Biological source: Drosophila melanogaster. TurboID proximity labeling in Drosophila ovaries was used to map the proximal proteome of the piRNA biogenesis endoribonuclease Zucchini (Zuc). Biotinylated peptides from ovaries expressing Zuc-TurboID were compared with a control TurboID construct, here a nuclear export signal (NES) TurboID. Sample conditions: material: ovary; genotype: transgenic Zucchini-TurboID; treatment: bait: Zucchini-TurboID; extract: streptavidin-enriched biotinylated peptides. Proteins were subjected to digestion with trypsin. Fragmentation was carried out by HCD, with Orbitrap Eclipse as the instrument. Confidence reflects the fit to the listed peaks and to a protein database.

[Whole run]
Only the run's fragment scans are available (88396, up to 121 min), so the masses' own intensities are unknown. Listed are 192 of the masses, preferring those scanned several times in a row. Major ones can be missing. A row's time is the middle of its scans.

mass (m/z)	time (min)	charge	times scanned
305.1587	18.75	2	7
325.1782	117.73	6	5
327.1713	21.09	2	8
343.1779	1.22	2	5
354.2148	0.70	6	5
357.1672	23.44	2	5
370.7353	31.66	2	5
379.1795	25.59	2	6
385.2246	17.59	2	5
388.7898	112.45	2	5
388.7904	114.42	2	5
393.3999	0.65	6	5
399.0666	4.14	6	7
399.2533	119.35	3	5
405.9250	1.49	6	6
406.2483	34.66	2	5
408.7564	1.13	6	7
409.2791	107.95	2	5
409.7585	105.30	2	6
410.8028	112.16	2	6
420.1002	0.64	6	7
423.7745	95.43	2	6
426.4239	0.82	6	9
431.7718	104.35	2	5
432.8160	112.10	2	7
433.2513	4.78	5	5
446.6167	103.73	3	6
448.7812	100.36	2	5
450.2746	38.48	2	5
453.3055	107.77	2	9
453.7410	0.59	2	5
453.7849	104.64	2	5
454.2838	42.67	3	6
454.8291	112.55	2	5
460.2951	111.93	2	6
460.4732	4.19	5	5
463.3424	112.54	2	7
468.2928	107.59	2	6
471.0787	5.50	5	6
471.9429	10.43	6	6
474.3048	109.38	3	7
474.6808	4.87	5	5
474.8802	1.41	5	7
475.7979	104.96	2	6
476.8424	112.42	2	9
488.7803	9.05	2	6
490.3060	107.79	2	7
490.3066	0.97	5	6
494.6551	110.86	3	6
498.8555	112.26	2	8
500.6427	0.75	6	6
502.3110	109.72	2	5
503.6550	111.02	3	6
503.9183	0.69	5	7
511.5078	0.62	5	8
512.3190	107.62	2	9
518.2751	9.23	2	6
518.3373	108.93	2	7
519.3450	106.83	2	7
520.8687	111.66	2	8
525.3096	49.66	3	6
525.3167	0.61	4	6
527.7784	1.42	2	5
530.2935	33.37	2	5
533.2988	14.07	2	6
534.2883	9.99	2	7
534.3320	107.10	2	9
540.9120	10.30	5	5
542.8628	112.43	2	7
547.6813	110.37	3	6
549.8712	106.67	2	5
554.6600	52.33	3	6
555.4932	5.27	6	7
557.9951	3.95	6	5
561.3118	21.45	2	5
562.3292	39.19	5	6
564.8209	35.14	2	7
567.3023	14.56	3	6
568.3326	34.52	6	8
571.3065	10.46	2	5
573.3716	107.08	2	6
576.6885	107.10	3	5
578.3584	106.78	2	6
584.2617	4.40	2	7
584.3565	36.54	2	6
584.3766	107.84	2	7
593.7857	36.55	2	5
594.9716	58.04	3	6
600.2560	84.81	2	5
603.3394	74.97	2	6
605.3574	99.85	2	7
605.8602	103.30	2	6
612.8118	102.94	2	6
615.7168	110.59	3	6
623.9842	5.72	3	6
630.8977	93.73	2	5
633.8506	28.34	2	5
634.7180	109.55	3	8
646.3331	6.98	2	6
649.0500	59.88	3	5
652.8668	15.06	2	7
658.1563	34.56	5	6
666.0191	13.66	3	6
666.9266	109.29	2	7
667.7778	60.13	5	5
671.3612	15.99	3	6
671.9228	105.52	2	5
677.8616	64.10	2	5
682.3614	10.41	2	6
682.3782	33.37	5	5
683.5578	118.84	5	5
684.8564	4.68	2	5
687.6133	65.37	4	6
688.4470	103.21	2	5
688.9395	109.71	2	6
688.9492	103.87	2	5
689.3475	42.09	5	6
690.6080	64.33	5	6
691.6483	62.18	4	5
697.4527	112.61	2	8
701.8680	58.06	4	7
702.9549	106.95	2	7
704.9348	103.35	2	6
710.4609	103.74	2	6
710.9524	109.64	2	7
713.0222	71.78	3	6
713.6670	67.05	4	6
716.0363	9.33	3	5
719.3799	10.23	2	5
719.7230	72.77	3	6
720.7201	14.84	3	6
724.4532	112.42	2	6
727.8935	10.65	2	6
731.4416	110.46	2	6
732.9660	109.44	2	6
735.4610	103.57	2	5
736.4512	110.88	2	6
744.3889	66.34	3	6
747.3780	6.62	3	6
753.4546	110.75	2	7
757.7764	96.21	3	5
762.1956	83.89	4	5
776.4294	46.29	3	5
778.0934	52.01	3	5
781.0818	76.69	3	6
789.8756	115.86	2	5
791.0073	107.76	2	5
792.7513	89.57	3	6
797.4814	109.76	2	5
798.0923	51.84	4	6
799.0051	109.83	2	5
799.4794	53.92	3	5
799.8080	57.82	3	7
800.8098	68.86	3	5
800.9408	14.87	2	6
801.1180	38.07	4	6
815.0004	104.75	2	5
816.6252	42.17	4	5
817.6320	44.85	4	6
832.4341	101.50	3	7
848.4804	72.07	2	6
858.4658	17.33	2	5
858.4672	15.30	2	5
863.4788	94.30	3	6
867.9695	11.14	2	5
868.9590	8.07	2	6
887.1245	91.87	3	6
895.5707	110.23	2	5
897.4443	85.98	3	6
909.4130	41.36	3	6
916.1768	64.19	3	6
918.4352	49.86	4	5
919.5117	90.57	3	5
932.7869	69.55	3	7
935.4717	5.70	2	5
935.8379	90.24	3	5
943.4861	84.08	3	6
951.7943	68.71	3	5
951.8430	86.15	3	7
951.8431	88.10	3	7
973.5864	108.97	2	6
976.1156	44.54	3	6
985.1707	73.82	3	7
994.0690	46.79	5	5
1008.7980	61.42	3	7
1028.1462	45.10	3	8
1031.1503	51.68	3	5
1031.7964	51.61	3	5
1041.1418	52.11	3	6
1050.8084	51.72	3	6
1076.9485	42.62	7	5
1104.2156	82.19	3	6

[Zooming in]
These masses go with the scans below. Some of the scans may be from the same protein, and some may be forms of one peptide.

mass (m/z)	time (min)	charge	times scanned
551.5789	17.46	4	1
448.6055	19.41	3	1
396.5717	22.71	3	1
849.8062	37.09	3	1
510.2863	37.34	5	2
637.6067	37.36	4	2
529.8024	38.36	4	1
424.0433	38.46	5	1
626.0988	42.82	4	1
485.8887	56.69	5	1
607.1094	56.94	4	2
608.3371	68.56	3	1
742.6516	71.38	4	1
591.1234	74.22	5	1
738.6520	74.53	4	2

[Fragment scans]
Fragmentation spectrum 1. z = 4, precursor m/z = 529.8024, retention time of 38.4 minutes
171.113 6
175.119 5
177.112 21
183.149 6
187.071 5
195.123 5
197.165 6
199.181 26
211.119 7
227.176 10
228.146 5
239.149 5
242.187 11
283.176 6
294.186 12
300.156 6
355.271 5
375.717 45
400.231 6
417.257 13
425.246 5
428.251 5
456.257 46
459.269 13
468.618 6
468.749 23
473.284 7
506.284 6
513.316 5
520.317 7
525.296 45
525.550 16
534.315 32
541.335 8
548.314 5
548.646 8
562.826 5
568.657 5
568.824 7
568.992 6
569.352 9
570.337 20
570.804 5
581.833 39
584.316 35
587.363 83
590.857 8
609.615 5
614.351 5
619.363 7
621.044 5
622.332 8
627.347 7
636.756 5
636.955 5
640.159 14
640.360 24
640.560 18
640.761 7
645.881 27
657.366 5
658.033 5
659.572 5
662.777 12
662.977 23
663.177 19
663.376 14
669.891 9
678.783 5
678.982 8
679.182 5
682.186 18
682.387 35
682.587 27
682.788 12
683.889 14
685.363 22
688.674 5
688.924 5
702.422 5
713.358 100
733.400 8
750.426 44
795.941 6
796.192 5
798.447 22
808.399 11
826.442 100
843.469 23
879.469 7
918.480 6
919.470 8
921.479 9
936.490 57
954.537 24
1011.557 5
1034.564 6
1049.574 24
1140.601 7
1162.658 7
Potential peptides:
1. ARLDQELKIIGEYGLRNK 99%
Fragment annotation:
* 826.442 = b7
* 713.358 = b6
* 587.363 = y5
* 936.490 = y8
* 456.257 = b4
* 375.717 = y6 2+
* 525.296 = y9 2+
* 750.426 = y6
* 581.833 = y10 2+
* 682.387 = y17 3+
* 584.316 = b5
* 534.315 = b9 2+
* 645.881 = y11 2+
* 199.181 = int. II-CO
* 1049.574 = y9
* 954.537 = b8
* 468.749 = y8 2+
* 798.447 = a7
* 685.363 = a6
* 570.337 = y5-NH3
* 525.550 = p-NH3 4+
* 683.889 = b12 2+
* 417.257 = y3
* 294.186 = y5 2+
* 242.187 = int. LK
* 227.176 = int. II
* 919.470 = y8-NH3
* 590.857 = b10 2+
* 733.400 = y6-NH3
* 619.363 = b11 2+
* 879.469 = y7
* 211.119 = b2-NH3
* 1162.658 = y10
* 918.480 = y8-H2O
* 468.618 = y12 3+
* 300.156 = int. IGE
* 171.113 = int. IG
* 400.231 = y3-NH3
* 228.146 = b2
* 702.422 = y12 2+
* 657.366 = b17 3+
* 187.071 = int. GE
* 355.271 = int. LKI
* 513.316 = y4-NH3

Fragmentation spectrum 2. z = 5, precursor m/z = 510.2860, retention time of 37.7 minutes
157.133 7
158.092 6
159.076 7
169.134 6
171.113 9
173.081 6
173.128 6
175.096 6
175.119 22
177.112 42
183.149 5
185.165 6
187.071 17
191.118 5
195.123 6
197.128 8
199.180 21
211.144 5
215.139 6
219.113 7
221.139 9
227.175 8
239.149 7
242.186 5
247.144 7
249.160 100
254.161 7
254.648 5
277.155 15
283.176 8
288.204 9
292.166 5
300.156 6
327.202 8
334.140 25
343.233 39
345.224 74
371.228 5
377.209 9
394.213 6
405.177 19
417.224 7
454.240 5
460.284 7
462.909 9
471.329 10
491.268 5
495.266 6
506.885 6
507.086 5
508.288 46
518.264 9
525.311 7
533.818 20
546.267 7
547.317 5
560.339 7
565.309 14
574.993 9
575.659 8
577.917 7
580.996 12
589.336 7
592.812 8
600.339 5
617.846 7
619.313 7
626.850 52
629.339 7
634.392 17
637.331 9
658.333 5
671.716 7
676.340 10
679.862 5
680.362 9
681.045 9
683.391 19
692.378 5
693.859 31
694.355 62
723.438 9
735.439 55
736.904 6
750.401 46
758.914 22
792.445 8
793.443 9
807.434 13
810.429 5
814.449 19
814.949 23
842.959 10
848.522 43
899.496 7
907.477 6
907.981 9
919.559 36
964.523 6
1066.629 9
Potential peptides:
1. RPYEKARLDQELKIIGEYGLR 99%
Fragment annotation:
* 345.224 = y3
* 694.355 = y6
* 508.288 = y4
* 750.401 = b12 2+
* 693.859 = b11 2+
* 814.949 = y14-H2O 2+
* 175.119 = y1
* 814.449 = b13 2+
* 565.309 = b9 2+
* 807.434 = y7
* 580.996 = b14 3+
* 676.340 = y6-H2O
* 288.204 = y2
* 377.209 = b9 3+
* 462.909 = b11 3+
* 637.331 = y5
* 518.264 = int. PYEK
* 546.267 = b4
* 254.161 = b2
* 417.224 = b3
* 629.339 = b10 2+
* 506.885 = p-NH3 5+
* 300.156 = int. IGE
* 158.092 = y1-NH3
* 371.228 = int. ELK
* 254.648 = y4 2+
* 507.086 = p-NH3 5+ isotope

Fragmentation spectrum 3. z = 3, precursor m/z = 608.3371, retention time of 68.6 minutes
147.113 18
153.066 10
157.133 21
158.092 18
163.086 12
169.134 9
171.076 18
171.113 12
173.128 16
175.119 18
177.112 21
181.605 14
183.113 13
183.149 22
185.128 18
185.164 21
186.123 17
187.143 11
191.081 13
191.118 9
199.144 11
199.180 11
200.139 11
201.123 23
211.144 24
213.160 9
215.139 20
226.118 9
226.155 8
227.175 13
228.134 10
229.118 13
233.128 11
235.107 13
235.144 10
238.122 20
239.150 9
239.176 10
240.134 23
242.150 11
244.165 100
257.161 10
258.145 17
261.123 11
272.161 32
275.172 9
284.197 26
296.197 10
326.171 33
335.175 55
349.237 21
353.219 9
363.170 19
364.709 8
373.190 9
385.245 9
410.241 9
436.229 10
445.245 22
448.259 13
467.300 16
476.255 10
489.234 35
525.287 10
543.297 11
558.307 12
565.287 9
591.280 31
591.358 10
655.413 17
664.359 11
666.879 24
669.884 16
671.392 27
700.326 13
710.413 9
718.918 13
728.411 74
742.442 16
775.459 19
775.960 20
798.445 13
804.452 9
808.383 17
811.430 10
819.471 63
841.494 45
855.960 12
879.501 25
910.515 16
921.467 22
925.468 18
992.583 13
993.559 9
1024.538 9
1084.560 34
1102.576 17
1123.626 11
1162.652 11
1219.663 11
Potential peptides:
1. LDYVLGLKIEDFLER 90%
Fragment annotation:
* 666.879 = y11 2+
* 201.123 = a2
* 921.467 = y7
* 158.092 = y1-NH3
* 175.119 = y1
* 808.383 = y6
* 229.118 = b2
* 1162.652 = y9
* 1219.663 = y10
* 525.287 = y8 2+

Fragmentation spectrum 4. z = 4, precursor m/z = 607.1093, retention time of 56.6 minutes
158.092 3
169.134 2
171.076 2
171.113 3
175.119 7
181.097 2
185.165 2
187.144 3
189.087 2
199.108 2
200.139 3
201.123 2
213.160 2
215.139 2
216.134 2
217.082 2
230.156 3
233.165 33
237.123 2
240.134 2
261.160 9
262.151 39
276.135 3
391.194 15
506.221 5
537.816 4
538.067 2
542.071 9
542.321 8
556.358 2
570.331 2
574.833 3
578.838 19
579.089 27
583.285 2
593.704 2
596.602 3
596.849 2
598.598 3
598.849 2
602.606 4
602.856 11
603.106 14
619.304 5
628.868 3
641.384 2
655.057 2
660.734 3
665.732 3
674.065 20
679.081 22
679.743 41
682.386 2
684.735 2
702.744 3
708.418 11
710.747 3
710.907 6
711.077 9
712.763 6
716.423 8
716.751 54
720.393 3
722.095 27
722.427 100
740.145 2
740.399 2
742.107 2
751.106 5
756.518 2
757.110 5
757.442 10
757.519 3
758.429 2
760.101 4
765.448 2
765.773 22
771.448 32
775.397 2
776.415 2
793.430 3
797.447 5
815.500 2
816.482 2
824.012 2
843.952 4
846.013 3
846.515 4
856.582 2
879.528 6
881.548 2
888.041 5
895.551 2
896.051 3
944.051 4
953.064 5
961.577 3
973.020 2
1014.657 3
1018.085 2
Potential peptides:
1. LFQGNALLRRLVRIGVLDESR 99%
Fragment annotation:
* 722.427 = y19 3+
* 679.743 = y18 3+
* 262.151 = y2
* 233.165 = a2
* 771.448 = y20 3+
* 579.089 = y20 4+ isotope
* 722.095 = b19 3+
* 679.081 = b18 3+
* 578.838 = y20 4+
* 391.194 = y3
* 603.106 = p-NH3 4+ isotope
* 602.856 = p-NH3 4+
* 542.071 = y19 4+
* 261.160 = b2
* 542.321 = y19 4+ isotope
* 175.119 = y1
* 619.304 = y5
* 751.106 = b20 3+
* 506.221 = y4
* 846.515 = b15-NH3 2+ isotope
* 602.606 = p-H2O 4+
* 846.013 = b15-NH3 2+
* 628.868 = y11 2+
* 171.113 = int. IG
* 660.734 = y17 3+
* 896.051 = b16-NH3 2+ isotope
* 158.092 = y1-NH3
* 276.135 = int. FQ
* 775.397 = y7
* 213.160 = int. LV
* 217.082 = int. ES
* 185.165 = int. LV-CO
* 895.551 = b16-NH3 2+
* 189.087 = int. ES-CO

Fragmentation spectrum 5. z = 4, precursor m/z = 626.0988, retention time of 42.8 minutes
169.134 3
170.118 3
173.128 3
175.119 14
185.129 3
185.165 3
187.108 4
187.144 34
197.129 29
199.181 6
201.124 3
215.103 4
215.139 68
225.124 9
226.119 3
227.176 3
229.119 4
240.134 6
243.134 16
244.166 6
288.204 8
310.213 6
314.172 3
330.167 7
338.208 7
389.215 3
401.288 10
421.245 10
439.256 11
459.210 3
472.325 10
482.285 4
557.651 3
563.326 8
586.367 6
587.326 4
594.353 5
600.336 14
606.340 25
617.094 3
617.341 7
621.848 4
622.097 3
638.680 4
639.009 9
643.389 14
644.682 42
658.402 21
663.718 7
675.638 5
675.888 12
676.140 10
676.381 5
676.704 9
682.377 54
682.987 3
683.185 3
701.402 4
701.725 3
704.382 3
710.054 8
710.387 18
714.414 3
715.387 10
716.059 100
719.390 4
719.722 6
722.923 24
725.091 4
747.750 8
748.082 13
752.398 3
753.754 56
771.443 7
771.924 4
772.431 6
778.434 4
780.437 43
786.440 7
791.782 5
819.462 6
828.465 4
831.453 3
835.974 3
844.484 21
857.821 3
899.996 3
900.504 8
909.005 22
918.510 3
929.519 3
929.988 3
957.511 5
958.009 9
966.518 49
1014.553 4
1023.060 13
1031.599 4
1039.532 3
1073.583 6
Potential peptides:
1. ELLTLDEKDEKRLFQGNALLR 99%
Fragment annotation:
* 716.059 = y18 3+
* 215.139 = a2
* 753.754 = y19 3+
* 682.377 = y17 3+
* 966.518 = y16 2+
* 780.437 = y13 2+
* 644.682 = y16 3+
* 606.340 = y15 3+
* 722.923 = y12 2+
* 909.005 = y15 2+
* 844.484 = y14 2+
* 658.402 = y11 2+
* 243.134 = b2
* 175.119 = y1
* 643.389 = y6
* 1023.060 = y17 2+
* 439.256 = b4-H2O
* 472.325 = y4
* 401.288 = y3
* 225.124 = b2-H2O
* 958.009 = y16-NH3 2+
* 563.326 = y14 3+
* 288.204 = y2
* 338.208 = b3-H2O
* 330.167 = int. TLD
* 771.443 = y7
* 772.431 = y13-NH3 2+ isotope
* 1073.583 = y18 2+
* 586.367 = y5
* 199.181 = int. LL-CO
* 594.353 = y10 2+
* 957.511 = y16-H2O 2+
* 1014.553 = y17-NH3 2+
* 771.924 = y13-NH3 2+
* 1031.599 = y9
* 229.119 = int. LD
* 621.848 = p-NH3 4+
* 482.285 = y12 3+
* 1039.532 = b9-H2O
* 201.124 = int. LD-CO
* 185.129 = int. AL
* 227.176 = int. LL
* 899.996 = y15-H2O 2+
* 835.974 = y14-NH3 2+
* 918.510 = y8
* 622.097 = p-NH3 4+ isotope
* 459.210 = int. TLDE
* 714.414 = y12-NH3 2+

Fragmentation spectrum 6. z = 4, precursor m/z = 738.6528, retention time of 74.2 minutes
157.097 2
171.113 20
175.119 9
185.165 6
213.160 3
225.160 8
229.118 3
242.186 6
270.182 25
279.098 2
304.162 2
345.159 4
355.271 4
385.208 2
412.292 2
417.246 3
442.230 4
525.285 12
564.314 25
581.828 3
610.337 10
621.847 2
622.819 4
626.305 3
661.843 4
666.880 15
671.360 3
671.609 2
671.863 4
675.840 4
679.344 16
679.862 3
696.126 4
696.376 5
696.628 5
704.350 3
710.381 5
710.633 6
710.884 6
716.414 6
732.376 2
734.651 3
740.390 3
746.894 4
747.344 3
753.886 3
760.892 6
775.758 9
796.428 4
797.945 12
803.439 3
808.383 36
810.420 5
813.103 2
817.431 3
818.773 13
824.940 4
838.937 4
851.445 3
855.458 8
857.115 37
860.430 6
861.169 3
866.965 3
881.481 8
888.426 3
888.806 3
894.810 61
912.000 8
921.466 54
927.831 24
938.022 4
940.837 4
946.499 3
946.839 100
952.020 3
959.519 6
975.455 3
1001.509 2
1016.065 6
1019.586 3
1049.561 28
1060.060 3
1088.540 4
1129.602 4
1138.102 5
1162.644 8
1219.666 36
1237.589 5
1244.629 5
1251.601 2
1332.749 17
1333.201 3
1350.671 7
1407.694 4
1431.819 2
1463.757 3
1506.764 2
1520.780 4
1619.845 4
Against scan 3, this peptide measures about 1128.59 Da heavier. Shared peaks include that scan's y1, y6, y7, y8 2+, y9, y10 and y11 2+.
Potential peptides:
1. IGVLDESRMKLDYVLGLKIEDFLER 99%
Fragment annotation:
* 946.839 = y24 3+
* 894.810 = y22 3+
* 921.466 = y7
* 857.115 = y21 3+
* 808.383 = y6
* 1219.666 = y10
* 1049.561 = y8
* 564.314 = y4
* 270.182 = b3
* 927.831 = y23 3+
* 171.113 = b2
* 1332.749 = y11
* 679.344 = y5
* 666.880 = y11 2+
* 818.773 = y20 3+
* 525.285 = y8 2+
* 797.945 = y13 2+
* 610.337 = y10 2+
* 175.119 = y1
* 775.758 = y19 3+
* 855.458 = y14 2+
* 912.000 = y15 2+
* 1162.644 = y9
* 185.165 = int. VL-CO
* 1016.065 = b18 2+
* 710.884 = y24 4+ 2nd isotope
* 760.892 = b13 2+
* 242.186 = a3
* 716.414 = y12 2+
* 710.633 = y24 4+ isotope
* 710.381 = y24 4+
* 696.376 = y23 4+ isotope
* 696.628 = y23 4+ 2nd isotope
* 810.420 = b14 2+
* 355.271 = int. LKI
* 671.863 = y22 4+ 2nd isotope
* 1619.845 = b14
* 1129.602 = b10
* 1520.780 = b13
* 696.126 = y23 4+
* 213.160 = int. VL
* 952.020 = b17 2+
* 671.360 = y22 4+
* 581.828 = y9 2+
* 1333.201 = y22-NH3 2+
* 229.118 = int. LD
* 417.246 = y3
* 866.965 = b15 2+
* 157.097 = int. GV
* 671.609 = y22 4+ isotope
* 279.098 = int. DY
* 1431.819 = y12
* 385.208 = int. GVLD
* 621.847 = b11 2+
* 304.162 = y2
* 1001.509 = b9
* 412.292 = int. LGLK

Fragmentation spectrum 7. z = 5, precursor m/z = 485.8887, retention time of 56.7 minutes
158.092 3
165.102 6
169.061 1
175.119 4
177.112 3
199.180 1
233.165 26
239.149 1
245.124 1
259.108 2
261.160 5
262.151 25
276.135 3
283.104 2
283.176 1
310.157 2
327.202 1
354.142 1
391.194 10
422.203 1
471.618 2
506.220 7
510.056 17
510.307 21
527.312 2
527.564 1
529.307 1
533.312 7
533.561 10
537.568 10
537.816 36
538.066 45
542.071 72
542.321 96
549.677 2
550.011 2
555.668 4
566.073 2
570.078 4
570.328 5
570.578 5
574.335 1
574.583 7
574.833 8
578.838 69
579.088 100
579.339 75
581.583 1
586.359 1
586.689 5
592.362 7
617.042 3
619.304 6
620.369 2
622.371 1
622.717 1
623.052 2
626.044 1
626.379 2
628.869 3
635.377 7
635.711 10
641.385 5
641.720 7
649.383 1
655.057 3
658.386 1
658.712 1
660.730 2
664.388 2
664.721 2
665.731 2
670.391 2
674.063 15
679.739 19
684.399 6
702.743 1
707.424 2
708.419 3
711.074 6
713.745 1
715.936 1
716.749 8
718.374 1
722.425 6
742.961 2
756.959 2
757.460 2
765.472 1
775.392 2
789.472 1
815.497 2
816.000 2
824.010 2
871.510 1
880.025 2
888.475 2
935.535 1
Same neutral mass as scan 4, in a different charge state and at about the same time. Shared peaks include that scan's y3, y4, y5, y7, y11 2+, y17 3+, y18 3+ and y19 3+.
Potential peptides:
1. LFQGNALLRRLVRIGVLDESR 90%
Fragment annotation:
* 233.165 = a2
* 262.151 = y2
* 679.739 = y18 3+
* 391.194 = y3
* 506.220 = y4
* 722.425 = y19 3+
* 619.304 = y5
* 261.160 = b2
* 175.119 = y1
* 628.869 = y11 2+
* 158.092 = y1-NH3
* 660.730 = y17 3+
* 775.392 = y7
* 310.157 = y5 2+
* 888.475 = y8
* 623.052 = y16 3+ isotope
* 471.618 = y12 3+
* 245.124 = y2-NH3
* 718.374 = y6
* 622.717 = y16 3+

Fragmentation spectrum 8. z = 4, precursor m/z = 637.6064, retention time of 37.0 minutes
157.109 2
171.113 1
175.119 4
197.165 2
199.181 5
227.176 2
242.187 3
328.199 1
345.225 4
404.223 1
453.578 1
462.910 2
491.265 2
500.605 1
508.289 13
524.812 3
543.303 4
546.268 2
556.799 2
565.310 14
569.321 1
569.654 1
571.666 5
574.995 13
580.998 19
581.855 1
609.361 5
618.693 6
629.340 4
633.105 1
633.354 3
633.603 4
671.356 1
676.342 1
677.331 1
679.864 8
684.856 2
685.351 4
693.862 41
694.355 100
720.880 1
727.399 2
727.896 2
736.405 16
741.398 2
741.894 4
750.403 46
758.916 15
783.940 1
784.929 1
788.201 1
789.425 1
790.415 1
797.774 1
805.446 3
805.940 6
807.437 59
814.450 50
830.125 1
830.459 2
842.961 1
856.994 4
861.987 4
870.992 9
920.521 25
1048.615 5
The same neutral mass as scan 2, at another charge. Shared peaks include that scan's b12 2+, b13 2+, b14 3+, y1, y3, y4, y6 and y7.
Potential peptides:
1. RPYEKARLDQELKIIGEYGLR 99%
Fragment annotation:
* 694.355 = y6
* 807.437 = y7
* 814.450 = b13 2+
* 750.403 = b12 2+
* 693.862 = b11 2+
* 920.521 = y8
* 580.998 = b14 3+
* 565.310 = b9 2+
* 508.289 = y4
* 870.992 = b14 2+
* 618.693 = b15 3+
* 805.940 = b13-NH3 2+
* 199.181 = int. II-CO
* 1048.615 = y9
* 629.340 = b10 2+
* 633.603 = p-NH3 4+ isotope
* 175.119 = y1
* 543.303 = b13 3+
* 861.987 = b14-H2O 2+
* 345.225 = y3
* 741.894 = b12-NH3 2+
* 685.351 = b11-NH3 2+
* 633.354 = p-NH3 4+
* 805.446 = b13-H2O 2+
* 524.812 = y9 2+
* 242.187 = int. LK
* 462.910 = b11 3+
* 741.398 = b12-H2O 2+
* 157.109 = y1-H2O
* 546.268 = b4
* 491.265 = y4-NH3
* 556.799 = b9-NH3 2+
* 227.176 = int. II
* 684.856 = b11-H2O 2+
* 797.774 = y20 3+
* 404.223 = y7 2+
* 677.331 = y6-NH3
* 633.105 = p-H2O 4+
* 676.342 = y6-H2O
* 790.415 = y7-NH3
* 789.425 = y7-H2O
* 328.199 = y3-NH3
* 500.605 = b12 3+
* 171.113 = int. IG

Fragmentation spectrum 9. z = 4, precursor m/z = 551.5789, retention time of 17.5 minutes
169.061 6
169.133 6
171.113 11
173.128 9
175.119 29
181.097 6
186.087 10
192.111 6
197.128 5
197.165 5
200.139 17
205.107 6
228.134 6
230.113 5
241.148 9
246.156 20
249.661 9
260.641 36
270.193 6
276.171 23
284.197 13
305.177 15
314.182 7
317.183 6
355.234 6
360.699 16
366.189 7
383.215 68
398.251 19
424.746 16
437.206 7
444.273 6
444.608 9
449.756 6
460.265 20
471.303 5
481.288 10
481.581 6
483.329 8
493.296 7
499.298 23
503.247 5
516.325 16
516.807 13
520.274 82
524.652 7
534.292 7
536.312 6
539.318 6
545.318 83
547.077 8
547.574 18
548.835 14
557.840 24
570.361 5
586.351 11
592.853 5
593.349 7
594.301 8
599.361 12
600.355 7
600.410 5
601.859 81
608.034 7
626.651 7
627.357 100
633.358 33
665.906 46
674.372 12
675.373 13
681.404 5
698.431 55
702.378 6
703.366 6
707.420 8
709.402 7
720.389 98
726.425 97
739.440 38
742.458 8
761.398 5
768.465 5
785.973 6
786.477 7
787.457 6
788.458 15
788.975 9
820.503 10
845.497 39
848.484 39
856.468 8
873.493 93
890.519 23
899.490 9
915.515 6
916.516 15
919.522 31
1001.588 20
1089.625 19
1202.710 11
Potential peptides:
1. RLQTQVFKLGLAKSIHHAR 99%
Fragment annotation:
* 627.357 = b5
* 720.389 = y6
* 726.425 = b6
* 873.493 = b7
* 545.318 = y10 2+
* 520.274 = y4
* 601.859 = y11 2+
* 383.215 = y3
* 698.431 = a6
* 665.906 = y12 2+
* 845.497 = a7
* 848.484 = y7
* 739.440 = y13 2+
* 260.641 = y4 2+
* 633.358 = y5
* 919.522 = y8
* 175.119 = y1
* 557.840 = b9 2+
* 276.171 = int. FK
* 499.298 = b4
* 1001.588 = b8
* 246.156 = y2
* 460.265 = y8 2+
* 398.251 = b3
* 1089.625 = y10
* 200.139 = int. AK
* 424.746 = y7 2+
* 360.699 = y6 2+
* 305.177 = b5-H2O 2+
* 548.835 = b9-H2O 2+
* 284.197 = int. LGL
* 516.807 = y9 2+
* 599.361 = a5
* 1202.710 = y11
* 586.351 = b10 2+
* 171.113 = int. LG
* 481.288 = b4-H2O
* 444.608 = y12 3+ isotope
* 241.148 = b4-H2O 2+
* 788.975 = y14 2+
* 547.077 = p-H2O 4+
* 742.458 = b13 2+
* 856.468 = b7-NH3
* 786.477 = b14 2+ isotope
* 314.182 = b5 2+
* 493.296 = y13 3+
* 593.349 = y11-NH3 2+
* 709.402 = b6-NH3
* 366.189 = y3-NH3
* 192.111 = y3 2+
* 444.273 = y12 3+
* 355.234 = int. LGLA
* 536.312 = y10-H2O 2+
* 270.193 = b2
* 785.973 = b14 2+
* 703.366 = y6-NH3
* 228.134 = int. QV
* 702.378 = y6-H2O
* 317.183 = y5 2+
* 592.853 = y11-H2O 2+
* 230.113 = int. QT
* 503.247 = y4-NH3
* 471.303 = a4

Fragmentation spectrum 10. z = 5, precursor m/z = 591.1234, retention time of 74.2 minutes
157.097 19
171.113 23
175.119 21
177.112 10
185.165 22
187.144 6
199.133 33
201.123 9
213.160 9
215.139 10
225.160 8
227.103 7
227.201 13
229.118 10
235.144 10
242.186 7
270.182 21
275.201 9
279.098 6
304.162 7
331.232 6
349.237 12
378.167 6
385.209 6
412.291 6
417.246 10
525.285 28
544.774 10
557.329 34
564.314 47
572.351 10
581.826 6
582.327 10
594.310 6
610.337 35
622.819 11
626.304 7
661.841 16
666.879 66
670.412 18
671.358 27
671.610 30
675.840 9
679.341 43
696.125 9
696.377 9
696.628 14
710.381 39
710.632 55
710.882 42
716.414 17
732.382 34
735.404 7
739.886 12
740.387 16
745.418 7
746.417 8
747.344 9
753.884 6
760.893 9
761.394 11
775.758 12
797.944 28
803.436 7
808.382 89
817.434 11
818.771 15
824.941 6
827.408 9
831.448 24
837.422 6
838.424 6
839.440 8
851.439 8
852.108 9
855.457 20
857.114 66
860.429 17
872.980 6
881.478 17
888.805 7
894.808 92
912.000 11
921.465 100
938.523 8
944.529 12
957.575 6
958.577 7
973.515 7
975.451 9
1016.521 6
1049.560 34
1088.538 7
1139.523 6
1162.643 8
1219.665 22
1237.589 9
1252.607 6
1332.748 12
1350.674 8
Same neutral mass as scan 6, in a different charge state and at about the same time. Recurring here: scan 6's y12 2+, y13 2+, y14 2+, y15 2+, y19 3+, y20 3+, y21 3+ and y22 3+.
Potential peptides:
1. IGVLDESRMKLDYVLGLKIEDFLER 99%
Fragment annotation:
* 921.465 = y7
* 894.808 = y22 3+
* 808.382 = y6
* 857.114 = y21 3+
* 666.879 = y11 2+
* 564.314 = y4
* 679.341 = y5
* 610.337 = y10 2+
* 1049.560 = y8
* 525.285 = y8 2+
* 797.944 = y13 2+
* 171.113 = b2
* 185.165 = int. VL-CO
* 1219.665 = y10
* 270.182 = b3
* 175.119 = y1
* 855.457 = y14 2+
* 157.097 = int. GV
* 716.414 = y12 2+
* 818.771 = y20 3+
* 1332.748 = y11
* 775.758 = y19 3+
* 761.394 = b13 2+ isotope
* 912.000 = y15 2+
* 417.246 = y3
* 229.118 = int. LD
* 760.893 = b13 2+
* 201.123 = int. LD-CO
* 213.160 = int. VL
* 1162.643 = y9
* 304.162 = y2
* 242.186 = a3
* 412.291 = int. LGLK
* 581.826 = y9 2+
* 279.098 = int. DY
* 385.209 = int. GVLD
* 378.167 = int. DYV

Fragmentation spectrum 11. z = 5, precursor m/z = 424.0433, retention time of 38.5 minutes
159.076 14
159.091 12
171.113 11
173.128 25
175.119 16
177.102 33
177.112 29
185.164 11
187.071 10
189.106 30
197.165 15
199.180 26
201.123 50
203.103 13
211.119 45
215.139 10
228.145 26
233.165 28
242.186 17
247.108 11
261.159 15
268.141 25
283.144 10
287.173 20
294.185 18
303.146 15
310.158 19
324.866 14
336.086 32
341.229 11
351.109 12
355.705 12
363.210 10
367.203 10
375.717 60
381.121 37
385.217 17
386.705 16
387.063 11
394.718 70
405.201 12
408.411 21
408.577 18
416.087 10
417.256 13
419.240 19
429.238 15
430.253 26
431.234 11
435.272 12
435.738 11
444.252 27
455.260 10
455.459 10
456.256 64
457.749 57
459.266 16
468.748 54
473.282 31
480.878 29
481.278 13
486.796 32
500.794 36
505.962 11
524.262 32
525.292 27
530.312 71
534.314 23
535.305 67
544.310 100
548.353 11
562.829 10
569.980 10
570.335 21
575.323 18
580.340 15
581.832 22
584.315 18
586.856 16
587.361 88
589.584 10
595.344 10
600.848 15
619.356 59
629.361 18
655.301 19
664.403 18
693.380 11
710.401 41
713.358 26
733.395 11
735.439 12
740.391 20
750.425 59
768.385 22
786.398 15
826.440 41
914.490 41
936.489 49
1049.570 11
The same neutral mass as scan 1, at another charge and at about the same time. The peaks in common include scan 1's y5 2+, y6, y6 2+, y8, y8 2+, y9, y9 2+ and y10 2+.
Potential peptides:
1. ARLDQELKIIGEYGLRNK 99%
Fragment annotation:
* 587.361 = y5
* 456.256 = b4
* 375.717 = y6 2+
* 750.425 = y6
* 468.748 = y8 2+
* 936.489 = y8
* 211.119 = b2-NH3
* 826.440 = b7
* 525.292 = y9 2+
* 713.358 = b6
* 228.145 = b2
* 534.314 = b9 2+
* 581.832 = y10 2+
* 570.335 = y5-NH3
* 294.185 = y5 2+
* 584.315 = b5
* 385.217 = int. RLD
* 417.256 = y3
* 341.229 = b3
* 733.395 = y6-NH3
* 1049.570 = y9
* 431.234 = y7-H2O 2+
* 367.203 = y6-NH3 2+

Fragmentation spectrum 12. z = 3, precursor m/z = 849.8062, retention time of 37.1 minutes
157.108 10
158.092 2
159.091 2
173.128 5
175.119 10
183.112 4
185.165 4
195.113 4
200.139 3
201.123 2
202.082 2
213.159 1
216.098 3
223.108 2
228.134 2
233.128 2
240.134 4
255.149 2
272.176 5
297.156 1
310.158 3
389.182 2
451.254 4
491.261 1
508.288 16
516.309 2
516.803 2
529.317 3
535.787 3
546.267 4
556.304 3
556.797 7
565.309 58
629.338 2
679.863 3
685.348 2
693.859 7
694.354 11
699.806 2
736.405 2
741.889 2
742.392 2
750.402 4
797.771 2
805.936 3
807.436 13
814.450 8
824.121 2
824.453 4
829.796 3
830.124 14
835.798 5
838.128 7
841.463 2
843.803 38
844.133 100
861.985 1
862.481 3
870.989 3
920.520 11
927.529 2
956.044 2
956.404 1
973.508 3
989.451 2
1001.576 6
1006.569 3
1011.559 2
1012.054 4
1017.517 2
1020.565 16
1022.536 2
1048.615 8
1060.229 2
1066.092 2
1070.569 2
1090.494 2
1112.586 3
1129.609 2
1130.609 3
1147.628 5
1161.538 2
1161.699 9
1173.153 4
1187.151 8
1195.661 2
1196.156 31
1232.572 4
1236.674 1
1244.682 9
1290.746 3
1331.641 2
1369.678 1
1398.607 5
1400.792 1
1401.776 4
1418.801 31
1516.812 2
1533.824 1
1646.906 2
Same neutral mass as scan 8, in a different charge state and at about the same time. Shared peaks include scan 8's b14 2+, y1, y4, y6, y7, y8, y9 and y20 3+.
Potential peptides:
1. RPYEKARLDQELKIIGEYGLR 99%
Fragment annotation:
* 844.133 = p-NH3 3+
* 565.309 = b9 2+
* 843.803 = p-H2O 3+
* 1418.801 = y12
* 1196.156 = y20 2+
* 508.288 = y4
* 1020.565 = b17 2+
* 807.436 = y7
* 920.520 = y8
* 694.354 = y6
* 157.108 = y1-H2O
* 175.119 = y1
* 1161.699 = y10
* 1187.151 = b20 2+
* 1048.615 = y9
* 814.450 = b13 2+
* 556.797 = b9-NH3 2+
* 693.859 = b11 2+
* 1001.576 = y17 2+
* 1147.628 = y19 2+
* 1401.776 = y12-NH3
* 546.267 = b4
* 1012.054 = b17-NH3 2+
* 451.254 = b7 2+
* 750.402 = b12 2+
* 1290.746 = y11
* 200.139 = int. KA
* 1130.609 = b19 2+
* 805.936 = b13-NH3 2+
* 870.989 = b14 2+
* 556.304 = b9-H2O 2+
* 862.481 = b14-NH3 2+
* 1112.586 = b9-NH3
* 685.348 = b11-NH3 2+
* 927.529 = b15 2+
* 629.338 = b10 2+
* 1646.906 = y14
* 1066.092 = y18 2+
* 797.771 = y20 3+
* 1011.559 = b17-H2O 2+
* 158.092 = y1-NH3
* 956.044 = b16 2+
* 1516.812 = y13-NH3
* 1129.609 = b9
* 742.392 = b12-NH3 2+ isotope
* 741.889 = b12-NH3 2+
* 861.985 = b14-H2O 2+
* 1400.792 = y12-H2O
* 1369.678 = b11-NH3
* 491.261 = y4-NH3
* 1533.824 = y13

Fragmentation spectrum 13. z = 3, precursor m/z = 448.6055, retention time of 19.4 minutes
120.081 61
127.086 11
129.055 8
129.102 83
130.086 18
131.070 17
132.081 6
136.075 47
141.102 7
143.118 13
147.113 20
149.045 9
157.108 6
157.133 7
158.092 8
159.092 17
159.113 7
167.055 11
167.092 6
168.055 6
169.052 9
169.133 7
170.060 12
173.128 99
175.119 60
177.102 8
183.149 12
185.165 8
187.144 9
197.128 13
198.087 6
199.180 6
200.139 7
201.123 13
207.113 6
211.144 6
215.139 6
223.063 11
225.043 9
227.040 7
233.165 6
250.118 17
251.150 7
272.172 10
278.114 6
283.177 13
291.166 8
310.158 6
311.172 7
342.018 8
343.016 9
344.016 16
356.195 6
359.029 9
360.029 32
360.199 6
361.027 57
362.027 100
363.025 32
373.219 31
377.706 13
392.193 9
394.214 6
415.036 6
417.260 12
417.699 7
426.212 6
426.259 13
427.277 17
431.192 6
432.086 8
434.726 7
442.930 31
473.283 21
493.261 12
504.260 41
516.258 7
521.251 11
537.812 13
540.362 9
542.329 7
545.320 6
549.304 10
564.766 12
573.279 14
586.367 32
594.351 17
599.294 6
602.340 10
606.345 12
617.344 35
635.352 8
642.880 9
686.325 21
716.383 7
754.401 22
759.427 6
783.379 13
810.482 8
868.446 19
Potential peptides:
1. RLFQGNALLRR 99%
Fragment annotation:
* 120.081 = imm F
* 175.119 = y1
* 442.930 = p-NH3 3+
* 594.351 = y10 2+
* 427.277 = y3-NH3
* 537.812 = y9 2+
* 417.260 = b3
* 127.086 = b2-NH3 2+
* 602.340 = b5
* 540.362 = y4-NH3
* 158.092 = y1-NH3
* 716.383 = b6
* 157.108 = y1-H2O
* 545.320 = b4
* 394.214 = b7 2+
Probable co-eluting peptide: SLNYNHLMPTR, charge 3, m/z 449.23; its peaks: b2 201.123, y3 373.219, y4 504.260, y5 617.344, y6 754.401, y7 868.446

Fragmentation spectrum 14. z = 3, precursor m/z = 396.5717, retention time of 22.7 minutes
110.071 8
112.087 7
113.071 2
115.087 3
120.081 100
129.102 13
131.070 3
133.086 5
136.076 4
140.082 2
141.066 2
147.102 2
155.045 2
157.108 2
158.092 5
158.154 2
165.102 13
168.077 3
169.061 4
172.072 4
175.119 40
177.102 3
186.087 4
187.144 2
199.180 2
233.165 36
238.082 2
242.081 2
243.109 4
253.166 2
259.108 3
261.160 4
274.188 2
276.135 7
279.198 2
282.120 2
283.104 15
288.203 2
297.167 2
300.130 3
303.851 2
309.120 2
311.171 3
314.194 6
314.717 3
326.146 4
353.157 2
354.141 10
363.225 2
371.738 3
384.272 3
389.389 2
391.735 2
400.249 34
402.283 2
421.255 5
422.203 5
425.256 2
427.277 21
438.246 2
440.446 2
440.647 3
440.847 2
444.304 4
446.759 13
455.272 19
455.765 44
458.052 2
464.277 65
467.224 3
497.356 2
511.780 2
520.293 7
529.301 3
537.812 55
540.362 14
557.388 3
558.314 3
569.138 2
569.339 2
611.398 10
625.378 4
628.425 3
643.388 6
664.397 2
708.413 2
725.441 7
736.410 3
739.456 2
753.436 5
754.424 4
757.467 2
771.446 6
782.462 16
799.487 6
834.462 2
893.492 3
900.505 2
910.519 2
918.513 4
Against scan 13, the neutral mass is about 156.10 Da lighter. The peaks in common include scan 13's y1 and y9 2+. Shifted by that mass: that scan's b3 to 261.160 (b2 here).
Potential peptides:
1. LFQGNALLRR 99%
Fragment annotation:
* 120.081 = imm F
* 464.277 = y8 2+
* 537.812 = y9 2+
* 455.765 = y8-NH3 2+
* 175.119 = y1
* 233.165 = a2
* 400.249 = y7 2+
* 427.277 = y3-NH3
* 782.462 = y7-NH3
* 540.362 = y4-NH3
* 611.398 = y5-NH3
* 276.135 = int. FQ
* 725.441 = y6-NH3
* 112.087 = imm R-NH3
* 314.194 = y2-NH3
* 799.487 = y7
* 158.092 = y1-NH3
* 172.072 = int. GN
* 186.087 = int. QG
* 243.109 = int. GNA
* 261.160 = b2
* 444.304 = y3
* 628.425 = y5
* 314.717 = y5 2+
* 529.301 = y9-NH3 2+
* 371.738 = y6 2+
* 557.388 = y4
* 300.130 = int. QGN
* 157.108 = y1-H2O
* 363.225 = y6-NH3 2+
* 391.735 = y7-NH3 2+
* 279.198 = y4 2+
* 910.519 = y8-NH3

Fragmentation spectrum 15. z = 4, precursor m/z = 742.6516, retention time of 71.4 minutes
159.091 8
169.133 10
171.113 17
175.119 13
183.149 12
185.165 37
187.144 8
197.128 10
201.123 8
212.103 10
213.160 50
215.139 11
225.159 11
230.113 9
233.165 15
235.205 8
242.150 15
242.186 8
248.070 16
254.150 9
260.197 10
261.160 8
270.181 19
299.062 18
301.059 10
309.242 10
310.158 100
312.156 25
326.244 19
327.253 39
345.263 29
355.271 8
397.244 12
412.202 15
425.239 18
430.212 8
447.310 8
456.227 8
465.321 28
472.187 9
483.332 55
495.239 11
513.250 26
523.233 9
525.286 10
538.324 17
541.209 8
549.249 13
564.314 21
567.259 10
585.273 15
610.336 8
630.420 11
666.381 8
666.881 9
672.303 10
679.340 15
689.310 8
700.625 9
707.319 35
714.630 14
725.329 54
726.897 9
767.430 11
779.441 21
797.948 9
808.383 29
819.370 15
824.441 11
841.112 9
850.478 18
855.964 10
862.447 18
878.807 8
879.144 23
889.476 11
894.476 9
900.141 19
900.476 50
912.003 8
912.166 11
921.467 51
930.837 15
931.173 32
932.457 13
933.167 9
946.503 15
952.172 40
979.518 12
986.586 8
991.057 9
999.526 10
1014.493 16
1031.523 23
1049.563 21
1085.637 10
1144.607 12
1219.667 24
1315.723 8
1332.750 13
Compared with scan 6, the neutral mass is about 16.00 Da heavier. Shared peaks include scan 6's y8, y8 2+, y10, y10 2+, y11, y11 2+, y13 2+ and y15 2+. Moved by the same mass, divided by the ion's charge: scan 6's y21 3+ to 862.447, y22 3+ to 900.141, y23 3+ to 933.167, y24 3+ to 952.172.
Potential peptides:
1. IGVLDESRM(ox)KLDYVLGLKIEDFLER 99%
Fragment annotation:
* 921.467 = y7
* 900.476 = y22 3+ isotope
* 952.172 = y24 3+
* 808.383 = y6
* 1219.667 = y10
* 564.314 = y4
* 1049.563 = y8
* 270.181 = b3
* 900.141 = y22 3+
* 862.447 = y21 3+
* 171.113 = b2
* 679.340 = y5
* 175.119 = y1
* 1332.750 = y11
* 525.286 = y8 2+
* 894.476 = b16-H2O 2+
* 797.948 = y13 2+
* 666.881 = y11 2+
* 933.167 = y23 3+
* 355.271 = int. LKI
* 242.186 = a3
* 1315.723 = y11-NH3
* 610.336 = y10 2+
* 912.003 = y15 2+

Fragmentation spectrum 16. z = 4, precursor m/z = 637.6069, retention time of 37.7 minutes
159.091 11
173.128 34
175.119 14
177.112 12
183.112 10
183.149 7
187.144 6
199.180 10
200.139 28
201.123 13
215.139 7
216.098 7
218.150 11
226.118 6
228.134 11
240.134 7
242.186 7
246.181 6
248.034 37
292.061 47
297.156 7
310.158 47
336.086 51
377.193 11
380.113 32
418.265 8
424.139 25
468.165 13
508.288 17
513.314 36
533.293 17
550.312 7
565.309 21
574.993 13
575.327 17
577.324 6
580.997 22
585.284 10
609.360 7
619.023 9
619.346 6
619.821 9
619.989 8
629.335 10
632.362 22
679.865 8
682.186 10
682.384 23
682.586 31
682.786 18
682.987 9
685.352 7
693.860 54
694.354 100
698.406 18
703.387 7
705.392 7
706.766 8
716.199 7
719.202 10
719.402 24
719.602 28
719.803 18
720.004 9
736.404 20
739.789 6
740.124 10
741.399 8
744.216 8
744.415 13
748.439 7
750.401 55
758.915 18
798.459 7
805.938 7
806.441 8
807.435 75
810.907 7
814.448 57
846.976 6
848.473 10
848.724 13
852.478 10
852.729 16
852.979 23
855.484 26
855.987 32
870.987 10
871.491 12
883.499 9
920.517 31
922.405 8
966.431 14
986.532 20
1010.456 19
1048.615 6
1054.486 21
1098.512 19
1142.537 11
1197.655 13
The same neutral mass as scan 12, in a different charge state. Recurring here: that scan's b13 2+, b14 2+, y1, y4, y6, y7, y8 and y9.
Potential peptides:
1. RPYEKARLDQELKIIGEYGLR 90%
Fragment annotation:
* 694.354 = y6
* 807.435 = y7
* 814.448 = b13 2+
* 750.401 = b12 2+
* 693.860 = b11 2+
* 920.517 = y8
* 580.997 = b14 3+
* 565.309 = b9 2+
* 508.288 = y4
* 175.119 = y1
* 871.491 = b14 2+ isotope
* 629.335 = b10 2+
* 870.987 = b14 2+
* 806.441 = b13-NH3 2+ isotope
* 741.399 = b12-H2O 2+
* 805.938 = b13-NH3 2+
* 685.352 = b11-NH3 2+
* 1048.615 = y9

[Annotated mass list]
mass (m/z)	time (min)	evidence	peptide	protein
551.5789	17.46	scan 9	RLQTQVFKLGLAKSIHHAR	RpS9
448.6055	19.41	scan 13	RLFQGNALLRR	RpS9
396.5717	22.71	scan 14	LFQGNALLRR	RpS9
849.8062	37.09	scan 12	RPYEKARLDQELKIIGEYGLR	RpS9
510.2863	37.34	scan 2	RPYEKARLDQELKIIGEYGLR	RpS9
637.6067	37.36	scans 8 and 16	RPYEKARLDQELKIIGEYGLR	RpS9
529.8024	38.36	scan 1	ARLDQELKIIGEYGLRNK	RpS9
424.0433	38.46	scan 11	ARLDQELKIIGEYGLRNK	RpS9
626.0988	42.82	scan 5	ELLTLDEKDEKRLFQGNALLR	RpS9
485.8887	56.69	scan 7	LFQGNALLRRLVRIGVLDESR	RpS9
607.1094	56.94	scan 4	LFQGNALLRRLVRIGVLDESR	RpS9
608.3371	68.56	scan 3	LDYVLGLKIEDFLER	RpS9
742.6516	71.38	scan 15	IGVLDESRM(ox)KLDYVLGLKIEDFLER	RpS9
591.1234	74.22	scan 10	IGVLDESRMKLDYVLGLKIEDFLER	RpS9
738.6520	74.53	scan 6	IGVLDESRMKLDYVLGLKIEDFLER	RpS9

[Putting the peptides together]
- Scans 1, 2, 3, 4, 5, 6, 7, 8, 9, 10, 11, 12, 13, 14, 15 and 16: 9 peptides of Small ribosomal subunit protein uS4 (RpS9, P55935). These scans cover residues 19-41 and 60-128 of its 195 residues.